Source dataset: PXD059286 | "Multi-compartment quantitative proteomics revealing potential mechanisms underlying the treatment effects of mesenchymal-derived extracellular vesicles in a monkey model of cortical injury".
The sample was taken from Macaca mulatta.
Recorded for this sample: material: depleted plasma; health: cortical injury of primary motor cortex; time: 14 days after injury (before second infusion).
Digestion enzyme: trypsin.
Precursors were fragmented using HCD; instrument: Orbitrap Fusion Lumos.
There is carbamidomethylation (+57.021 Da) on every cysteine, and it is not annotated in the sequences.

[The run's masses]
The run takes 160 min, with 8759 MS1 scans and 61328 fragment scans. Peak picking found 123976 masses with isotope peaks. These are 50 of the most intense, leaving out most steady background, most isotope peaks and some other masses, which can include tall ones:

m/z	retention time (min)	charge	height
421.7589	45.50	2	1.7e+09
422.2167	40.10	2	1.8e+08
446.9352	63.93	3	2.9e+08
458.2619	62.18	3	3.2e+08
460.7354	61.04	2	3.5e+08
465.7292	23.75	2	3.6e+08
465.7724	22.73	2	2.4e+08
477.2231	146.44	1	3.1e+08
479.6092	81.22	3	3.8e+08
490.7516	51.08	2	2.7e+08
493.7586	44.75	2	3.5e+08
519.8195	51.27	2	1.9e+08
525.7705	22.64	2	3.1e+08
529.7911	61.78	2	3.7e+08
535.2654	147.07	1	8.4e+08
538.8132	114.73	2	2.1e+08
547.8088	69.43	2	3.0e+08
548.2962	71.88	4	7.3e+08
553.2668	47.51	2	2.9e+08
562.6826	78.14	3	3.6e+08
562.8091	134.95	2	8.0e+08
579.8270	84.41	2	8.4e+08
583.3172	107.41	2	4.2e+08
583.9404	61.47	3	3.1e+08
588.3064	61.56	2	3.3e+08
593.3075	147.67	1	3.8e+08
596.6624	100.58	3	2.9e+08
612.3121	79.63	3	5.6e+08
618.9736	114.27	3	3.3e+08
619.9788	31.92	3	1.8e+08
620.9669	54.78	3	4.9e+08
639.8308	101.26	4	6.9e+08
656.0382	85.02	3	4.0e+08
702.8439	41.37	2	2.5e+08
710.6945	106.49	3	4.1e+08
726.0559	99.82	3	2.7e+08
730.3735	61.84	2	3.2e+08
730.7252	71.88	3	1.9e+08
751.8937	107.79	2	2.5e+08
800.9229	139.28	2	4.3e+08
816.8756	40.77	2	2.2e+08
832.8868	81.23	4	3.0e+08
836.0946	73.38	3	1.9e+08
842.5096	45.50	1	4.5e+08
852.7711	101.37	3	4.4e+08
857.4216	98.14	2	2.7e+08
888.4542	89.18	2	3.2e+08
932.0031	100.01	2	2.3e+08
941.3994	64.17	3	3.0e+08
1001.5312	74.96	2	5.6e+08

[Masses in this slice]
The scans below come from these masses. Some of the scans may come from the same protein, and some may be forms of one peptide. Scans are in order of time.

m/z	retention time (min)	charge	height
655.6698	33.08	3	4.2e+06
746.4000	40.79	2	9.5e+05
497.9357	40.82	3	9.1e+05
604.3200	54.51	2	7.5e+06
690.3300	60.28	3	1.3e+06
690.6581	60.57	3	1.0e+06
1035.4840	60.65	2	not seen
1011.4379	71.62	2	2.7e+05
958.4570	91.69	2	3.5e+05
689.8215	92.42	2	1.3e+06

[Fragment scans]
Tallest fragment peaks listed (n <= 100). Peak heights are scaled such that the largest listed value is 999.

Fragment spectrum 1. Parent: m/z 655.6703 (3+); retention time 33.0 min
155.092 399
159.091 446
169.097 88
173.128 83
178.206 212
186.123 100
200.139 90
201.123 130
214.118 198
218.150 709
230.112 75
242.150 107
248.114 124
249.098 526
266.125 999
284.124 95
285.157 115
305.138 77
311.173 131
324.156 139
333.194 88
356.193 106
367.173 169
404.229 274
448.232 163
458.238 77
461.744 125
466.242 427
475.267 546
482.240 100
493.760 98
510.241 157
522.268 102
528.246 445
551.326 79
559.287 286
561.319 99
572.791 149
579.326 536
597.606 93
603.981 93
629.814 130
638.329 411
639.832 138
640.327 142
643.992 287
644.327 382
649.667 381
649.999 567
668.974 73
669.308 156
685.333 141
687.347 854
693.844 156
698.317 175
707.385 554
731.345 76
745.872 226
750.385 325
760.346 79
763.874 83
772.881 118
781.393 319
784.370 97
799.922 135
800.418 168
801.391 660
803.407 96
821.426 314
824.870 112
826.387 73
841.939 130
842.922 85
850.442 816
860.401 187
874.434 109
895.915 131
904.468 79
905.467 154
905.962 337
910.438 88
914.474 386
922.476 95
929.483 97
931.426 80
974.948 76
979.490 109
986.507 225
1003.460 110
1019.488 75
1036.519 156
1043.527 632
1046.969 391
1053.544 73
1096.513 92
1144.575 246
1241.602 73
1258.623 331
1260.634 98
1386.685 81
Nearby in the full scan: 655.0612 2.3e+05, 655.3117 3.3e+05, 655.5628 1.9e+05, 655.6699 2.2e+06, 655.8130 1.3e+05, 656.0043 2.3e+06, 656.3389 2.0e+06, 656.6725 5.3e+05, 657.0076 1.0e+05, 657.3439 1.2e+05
Matched peaks: 159.09 is immonium W; 186.12 is internal GK; 200.14 is y2-H2O+; 201.12 is y2-NH3+; 218.15 is y2+; 230.11 is internal QT; 242.15 is internal LQ; 248.11 is b2-H2O+; 249.10 is b2-NH3+; 266.13 is b2+; 284.12 is internal PDA; 356.19 is internal LQN; 367.17 is b3+; 404.23 is y3+; 448.23 is b4-H2O+; 458.24 is y4-NH3+; 461.74 is b8++; 466.24 is b4+; 475.27 is y4+; 493.76 is y9++; 522.27 is y10++; 561.32 is b5-H2O+; 572.79 is y11++; 579.33 is b5+; 629.81 is y12++; 639.83 is b12++; 649.67 is precursor-H2O+++; 650.00 is precursor-NH3+++; 685.33 is y13-NH3++; 687.35 is y6+; 693.84 is y13++; 707.39 is b6+; 745.87 is b14++; 750.39 is y14++; 772.88 is b15-NH3++; 781.39 is b15++; 784.37 is y7-NH3+; 799.92 is y15++; 800.42 is y15++ iso1; 801.39 is y7+; 821.43 is b7+; 850.44 is y16++; 874.43 is b16++; 904.47 is b8-H2O+; 905.47 is y17-H2O++; 905.96 is y17-NH3++; 914.47 is y17++; 922.48 is b8+; 929.48 is y8+; 979.49 is b9+; 986.51 is y9+; 1019.49 is b10-NH3+; 1036.52 is b10+; 1043.53 is y10+; 1144.58 is y11+; 1241.60 is y12-NH3+; 1258.62 is y12+; 1386.69 is y13+
Possible sequences:
1. HQTVLQNTGGKNPDAWAK - 75%

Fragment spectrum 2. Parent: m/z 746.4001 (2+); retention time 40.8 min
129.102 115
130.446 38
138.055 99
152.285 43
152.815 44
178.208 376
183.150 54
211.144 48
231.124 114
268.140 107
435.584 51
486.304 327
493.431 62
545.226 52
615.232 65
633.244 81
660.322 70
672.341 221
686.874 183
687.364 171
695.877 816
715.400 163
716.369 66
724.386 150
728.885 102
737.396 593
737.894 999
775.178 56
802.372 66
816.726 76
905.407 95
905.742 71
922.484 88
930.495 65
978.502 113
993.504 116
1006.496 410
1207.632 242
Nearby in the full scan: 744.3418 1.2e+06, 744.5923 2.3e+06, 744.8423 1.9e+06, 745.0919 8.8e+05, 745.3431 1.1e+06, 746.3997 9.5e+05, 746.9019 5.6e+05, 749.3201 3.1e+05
Matched peaks: 183.15 is internal PL-CO; 211.14 is internal PL; 268.14 is b2-NH3+; 486.30 is y4+; 686.87 is b11++; 737.40 is precursor-H2O++; 737.89 is precursor-NH3++; 978.50 is a8+; 993.50 is y8+; 1006.50 is b8+; 1207.63 is y10+
Possible sequences:
1. QRTLSYQEPLRT - 90%
Source protein: Coagulation factor XIII B chain (F13B, F6XAB8)

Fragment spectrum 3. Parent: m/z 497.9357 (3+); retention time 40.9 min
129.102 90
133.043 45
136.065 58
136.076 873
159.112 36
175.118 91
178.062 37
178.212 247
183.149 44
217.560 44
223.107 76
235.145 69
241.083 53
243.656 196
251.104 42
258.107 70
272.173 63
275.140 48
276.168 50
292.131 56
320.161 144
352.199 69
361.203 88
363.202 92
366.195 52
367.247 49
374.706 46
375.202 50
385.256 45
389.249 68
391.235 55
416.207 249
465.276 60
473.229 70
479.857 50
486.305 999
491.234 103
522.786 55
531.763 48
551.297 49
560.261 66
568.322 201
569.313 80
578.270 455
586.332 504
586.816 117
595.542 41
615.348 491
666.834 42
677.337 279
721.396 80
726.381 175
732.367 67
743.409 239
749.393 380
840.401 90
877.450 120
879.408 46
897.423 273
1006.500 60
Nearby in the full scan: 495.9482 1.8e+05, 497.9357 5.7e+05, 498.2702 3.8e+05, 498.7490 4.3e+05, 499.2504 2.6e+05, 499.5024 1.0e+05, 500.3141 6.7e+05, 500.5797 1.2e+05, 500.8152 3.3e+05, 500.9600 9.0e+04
Matched peaks: 136.08 is immonium Y; 223.11 is internal SY-CO; 235.15 is y4-NH3++; 243.66 is y4++; 251.10 is internal SY; 258.11 is internal QE; 276.17 is y2+; 292.13 is internal YQ; 363.20 is y6-H2O++; 366.20 is b6-H2O++; 367.25 is internal PLR; 375.20 is b6++; 389.25 is y3+; 486.31 is y4+; 568.32 is b5-H2O+; 586.33 is b5+; 615.35 is y5+; 726.38 is y6-NH3+; 732.37 is b6-NH3+; 743.41 is y6+; 749.39 is b6+; 877.45 is b7+; 1006.50 is b8+
Possible sequences:
1. QRTLSYQEPLRT - 99%
Source protein: Coagulation factor XIII B chain (F13B, F6XAB8)

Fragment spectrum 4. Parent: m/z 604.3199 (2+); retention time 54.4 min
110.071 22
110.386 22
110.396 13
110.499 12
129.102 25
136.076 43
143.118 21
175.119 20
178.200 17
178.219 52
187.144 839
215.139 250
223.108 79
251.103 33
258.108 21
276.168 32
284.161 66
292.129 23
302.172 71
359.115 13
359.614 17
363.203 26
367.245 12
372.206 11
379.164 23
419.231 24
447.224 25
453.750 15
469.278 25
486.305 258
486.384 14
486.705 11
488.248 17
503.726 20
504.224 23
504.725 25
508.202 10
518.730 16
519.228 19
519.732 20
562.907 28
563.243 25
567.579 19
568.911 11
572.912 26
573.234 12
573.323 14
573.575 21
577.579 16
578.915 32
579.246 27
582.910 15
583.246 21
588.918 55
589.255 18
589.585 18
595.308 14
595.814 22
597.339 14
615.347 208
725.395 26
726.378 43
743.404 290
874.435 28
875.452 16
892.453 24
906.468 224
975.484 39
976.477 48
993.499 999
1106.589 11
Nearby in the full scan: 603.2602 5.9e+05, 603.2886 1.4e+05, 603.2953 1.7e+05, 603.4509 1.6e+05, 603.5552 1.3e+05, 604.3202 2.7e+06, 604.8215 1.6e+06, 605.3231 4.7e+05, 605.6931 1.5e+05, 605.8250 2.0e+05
Relative to scan 3, this peptide measures about 284.16 Da lighter. Shared peaks include that scan's y2+, y4+, y5+ and y6+. Moved by the same mass: scan 3's b5+ to 302.17 (b3+ here).
Matched peaks: 136.08 is immonium Y; 187.14 is a2+; 215.14 is b2+; 223.11 is internal SY-CO; 251.10 is internal SY; 258.11 is internal QE; 276.17 is y2+; 284.16 is b3-H2O+; 292.13 is internal YQ; 302.17 is b3+; 363.20 is y6-H2O++; 367.25 is internal PLR; 372.21 is y6++; 379.16 is internal SYQ; 447.22 is b4-H2O+; 469.28 is y4-NH3+; 486.31 is y4+; 488.25 is y8-H2O++; 508.20 is internal SYQE; 597.34 is y5-H2O+; 615.35 is y5+; 725.40 is y6-H2O+; 726.38 is y6-NH3+; 743.40 is y6+; 906.47 is y7+; 975.48 is y8-H2O+; 976.48 is y8-NH3+; 993.50 is y8+; 1106.59 is y9+
Possible sequences:
1. TLSYQEPLRT - 99%
Source protein: Coagulation factor XIII B chain (F13B, F6XAB8)

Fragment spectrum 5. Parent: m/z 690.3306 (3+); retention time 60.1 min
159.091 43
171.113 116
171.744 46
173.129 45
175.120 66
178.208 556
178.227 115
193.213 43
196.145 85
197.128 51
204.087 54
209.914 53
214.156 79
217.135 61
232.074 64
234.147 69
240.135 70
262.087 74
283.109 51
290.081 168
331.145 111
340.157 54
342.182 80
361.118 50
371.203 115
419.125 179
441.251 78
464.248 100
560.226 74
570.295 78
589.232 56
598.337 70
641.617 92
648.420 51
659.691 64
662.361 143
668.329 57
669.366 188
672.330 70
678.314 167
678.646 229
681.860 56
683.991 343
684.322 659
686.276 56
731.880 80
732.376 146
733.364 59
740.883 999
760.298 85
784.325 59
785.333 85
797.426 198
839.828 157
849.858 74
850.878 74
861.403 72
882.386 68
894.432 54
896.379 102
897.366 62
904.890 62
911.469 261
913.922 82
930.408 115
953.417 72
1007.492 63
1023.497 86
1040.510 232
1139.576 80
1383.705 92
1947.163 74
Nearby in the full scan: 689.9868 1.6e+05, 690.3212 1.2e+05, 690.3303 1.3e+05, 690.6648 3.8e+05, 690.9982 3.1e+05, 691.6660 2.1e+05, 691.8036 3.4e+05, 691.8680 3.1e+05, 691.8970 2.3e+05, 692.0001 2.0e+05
Matched peaks: 171.11 is b2+; 232.07 is internal AC; 234.15 is y2+; 262.09 is internal CE-CO; 290.08 is internal CE; 331.15 is b3+; 342.18 is internal PPF; 361.12 is internal ACE; 371.20 is y3+; 419.13 is internal CEE; 441.25 is internal PPFV; 570.30 is y11++; 589.23 is b5+; 598.34 is y5+; 669.37 is y6+; 684.32 is precursor-H2O+++; 686.28 is b6+; 731.88 is y14-H2O++; 732.38 is y14-NH3++; 740.88 is y14++; 797.43 is y8+; 861.40 is y16-NH3++; 894.43 is y9-NH3+; 911.47 is y9+; 930.41 is b8+; 953.42 is b18-NH3++; 1023.50 is y10-NH3+; 1040.51 is y10+; 1139.58 is y11+; 1383.71 is y13+
Possible sequences:
1. VACEEPPFVENGAANLHSK - 99%
Source protein: Coagulation factor XIII B chain (F13B, F6XAB8)

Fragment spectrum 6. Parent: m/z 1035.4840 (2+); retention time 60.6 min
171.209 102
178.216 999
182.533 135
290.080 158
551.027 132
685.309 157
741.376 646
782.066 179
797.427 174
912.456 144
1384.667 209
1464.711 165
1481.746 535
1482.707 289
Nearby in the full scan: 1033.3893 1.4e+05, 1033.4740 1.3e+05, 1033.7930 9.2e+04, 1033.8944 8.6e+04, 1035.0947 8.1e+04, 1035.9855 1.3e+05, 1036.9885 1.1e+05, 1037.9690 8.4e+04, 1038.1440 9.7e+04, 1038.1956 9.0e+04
Against scan 5, the neutral mass is about 0.98 Da heavier. Recurring here: that scan's y8+. Shifted by that mass, divided by the ion's charge: scan 5's y9+ to 912.46, y14++ to 741.38.
Matched peaks: 290.08 is internal CE; 741.38 is y14++; 797.43 is y8+; 912.46 is y9+; 1464.71 is y14-NH3+; 1481.75 is y14+
Possible sequences:
1. VACEEPPFVEN[Deamidated]GAANLHSK - 60%
Source protein: Coagulation factor XIII B chain (F13B, F6XAB8), if the peptide is right

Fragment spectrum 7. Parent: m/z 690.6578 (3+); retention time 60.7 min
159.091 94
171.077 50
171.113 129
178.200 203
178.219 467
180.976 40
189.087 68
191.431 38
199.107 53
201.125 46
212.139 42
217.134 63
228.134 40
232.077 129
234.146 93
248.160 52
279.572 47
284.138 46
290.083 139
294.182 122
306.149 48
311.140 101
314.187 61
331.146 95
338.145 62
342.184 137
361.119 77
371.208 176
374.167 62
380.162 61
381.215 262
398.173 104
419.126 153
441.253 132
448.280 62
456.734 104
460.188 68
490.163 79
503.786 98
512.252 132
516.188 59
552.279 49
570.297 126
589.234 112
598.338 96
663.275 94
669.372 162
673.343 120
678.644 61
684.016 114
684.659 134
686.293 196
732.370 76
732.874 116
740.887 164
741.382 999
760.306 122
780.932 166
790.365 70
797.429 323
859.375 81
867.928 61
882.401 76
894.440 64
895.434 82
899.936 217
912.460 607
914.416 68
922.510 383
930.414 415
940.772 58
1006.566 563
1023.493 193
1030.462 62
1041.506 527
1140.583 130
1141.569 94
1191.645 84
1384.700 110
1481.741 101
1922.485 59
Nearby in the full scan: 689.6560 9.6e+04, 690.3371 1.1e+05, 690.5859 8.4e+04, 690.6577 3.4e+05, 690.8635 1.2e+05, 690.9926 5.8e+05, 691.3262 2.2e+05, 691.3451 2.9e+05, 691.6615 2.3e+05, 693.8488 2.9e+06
Against scan 5, this peptide measures about 0.98 Da heavier. The peaks in common include that scan's b3+, b5+, b8+, y2+, y3+, y5+, y6+ and y8+. Shifted by that mass, divided by the ion's charge: scan 5's y9+ to 912.46, y10+ to 1041.51, y11+ to 1140.58, y13+ to 1384.70, y14++ to 741.38.
Matched peaks: 171.11 is b2+; 232.08 is internal AC; 234.15 is y2+; 290.08 is internal CE; 331.15 is b3+; 342.18 is internal PPF; 361.12 is internal ACE; 371.21 is y3+; 419.13 is internal CEE; 441.25 is internal PPFV; 456.73 is y9++; 460.19 is b4+; 490.16 is internal ACEE; 512.25 is y10-H2O++; 570.30 is internal PPFVE; 589.23 is b5+; 598.34 is y5+; 669.37 is y6+; 684.66 is precursor-H2O+++; 686.29 is b6+; 732.37 is y14-H2O++; 732.87 is y14-NH3++; 741.38 is y14++; 797.43 is y8+; 894.44 is y9-H2O+; 895.43 is y9-NH3+; 912.46 is y9+; 930.41 is b8+; 1023.49 is y10-H2O+; 1041.51 is y10+; 1140.58 is y11+; 1384.70 is y13+; 1481.74 is y14+
Possible sequences:
1. VACEEPPFVEN[Deamidated]GAANLHSK - 99%
Source protein: Coagulation factor XIII B chain (F13B, F6XAB8)

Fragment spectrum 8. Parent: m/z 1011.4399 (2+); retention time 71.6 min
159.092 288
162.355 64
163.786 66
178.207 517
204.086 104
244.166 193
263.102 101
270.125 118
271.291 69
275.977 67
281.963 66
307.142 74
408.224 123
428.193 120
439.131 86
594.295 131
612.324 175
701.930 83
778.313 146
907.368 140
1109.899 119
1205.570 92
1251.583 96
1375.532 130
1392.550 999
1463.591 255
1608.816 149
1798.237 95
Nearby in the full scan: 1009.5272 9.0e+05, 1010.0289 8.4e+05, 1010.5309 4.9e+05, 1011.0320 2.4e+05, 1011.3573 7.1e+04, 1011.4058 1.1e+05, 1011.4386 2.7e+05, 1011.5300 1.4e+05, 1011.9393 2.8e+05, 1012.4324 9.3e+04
Matched peaks: 159.09 is immonium W; 307.14 is y2+; 428.19 is b4-H2O+; 612.32 is b6-H2O+; 778.31 is y6+; 907.37 is y7+; 1375.53 is y11-NH3+; 1392.55 is y11+; 1463.59 is y12+
Possible sequences:
1. GTWTLAPECVENNENCK - 90%
Source protein: Coagulation factor XIII B chain (F13B, F6XAB8)

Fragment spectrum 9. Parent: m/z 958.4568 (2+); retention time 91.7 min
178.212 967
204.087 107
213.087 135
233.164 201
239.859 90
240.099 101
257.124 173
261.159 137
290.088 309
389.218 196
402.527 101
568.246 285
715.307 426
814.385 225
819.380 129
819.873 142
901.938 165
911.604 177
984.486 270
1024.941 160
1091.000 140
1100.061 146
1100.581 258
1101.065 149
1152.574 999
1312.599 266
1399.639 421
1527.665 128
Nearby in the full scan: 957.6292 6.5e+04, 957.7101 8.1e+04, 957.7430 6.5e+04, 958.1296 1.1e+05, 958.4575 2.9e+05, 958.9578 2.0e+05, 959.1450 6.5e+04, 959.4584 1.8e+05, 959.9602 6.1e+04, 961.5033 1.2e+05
Matched peaks: 233.16 is a2+; 257.12 is internal QQ; 261.16 is b2+; 389.22 is b3+; 568.25 is y5+; 715.31 is y6+; 814.39 is y7+; 819.38 is y15-H2O++; 819.87 is y15-NH3++; 984.49 is y9+; 1152.57 is y11+; 1312.60 is y12+; 1399.64 is y13+
Possible sequences:
1. LFQQSCPAGLVFSSSCK - 99%
Source protein: Chitotriosidase-1 (CHIT1, F7E1Y2)

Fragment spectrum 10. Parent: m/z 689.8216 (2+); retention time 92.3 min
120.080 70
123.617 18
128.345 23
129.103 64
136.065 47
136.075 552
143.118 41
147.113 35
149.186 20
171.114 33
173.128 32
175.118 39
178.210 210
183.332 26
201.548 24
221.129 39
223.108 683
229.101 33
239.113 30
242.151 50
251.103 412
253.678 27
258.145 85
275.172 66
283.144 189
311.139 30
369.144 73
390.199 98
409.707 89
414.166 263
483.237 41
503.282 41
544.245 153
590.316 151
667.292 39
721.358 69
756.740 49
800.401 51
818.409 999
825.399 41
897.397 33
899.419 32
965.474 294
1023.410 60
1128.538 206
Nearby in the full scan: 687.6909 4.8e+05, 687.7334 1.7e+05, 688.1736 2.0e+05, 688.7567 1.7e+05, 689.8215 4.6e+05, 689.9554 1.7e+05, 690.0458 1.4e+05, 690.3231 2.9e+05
Matched peaks: 120.08 is immonium F; 129.10 is y1-H2O+; 136.08 is immonium Y; 147.11 is y1+; 223.11 is a2+; 229.10 is internal PM; 251.10 is b2+; 258.15 is y2-NH3+; 275.17 is y2+; 283.14 is internal YF-CO; 311.14 is internal YF; 390.20 is y3+; 409.71 is y7++; 414.17 is b3+; 483.24 is y8++; 503.28 is y4+; 544.25 is internal PMSID; 590.32 is y5+; 721.36 is y6+; 800.40 is y7-H2O+; 818.41 is y7+; 965.47 is y8+; 1128.54 is y9+
Possible sequences:
1. SYYFPMSIDQK - 99%
Source protein: Coagulation factor XIII B chain (F13B, F6XAB8)

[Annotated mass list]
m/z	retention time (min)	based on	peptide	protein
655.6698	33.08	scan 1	HQTVLQNTGGKNPDAWAK (uncertain)	-
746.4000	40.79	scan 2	QRTLSYQEPLRT	F13B
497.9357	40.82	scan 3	QRTLSYQEPLRT	F13B
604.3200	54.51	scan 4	TLSYQEPLRT	F13B
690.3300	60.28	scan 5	VACEEPPFVENGAANLHSK	F13B
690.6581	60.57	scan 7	VACEEPPFVEN[Deamidated]GAANLHSK	F13B
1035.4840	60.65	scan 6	VACEEPPFVEN[Deamidated]GAANLHSK (uncertain)	F13B, if the peptide is right
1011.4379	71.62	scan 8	GTWTLAPECVENNENCK	F13B
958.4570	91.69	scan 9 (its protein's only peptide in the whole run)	LFQQSCPAGLVFSSSCK	CHIT1 (rests on one peptide)
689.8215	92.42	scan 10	SYYFPMSIDQK	F13B

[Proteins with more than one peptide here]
- Scans 2, 3, 4, 5, 7, 8 and 10: 5 peptides of Coagulation factor XIII B chain (F13B, F6XAB8). These scans cover residues 44-54, 334-352, 381-397 and 650-661 of its 661 residues. Scan 6 may belong here too.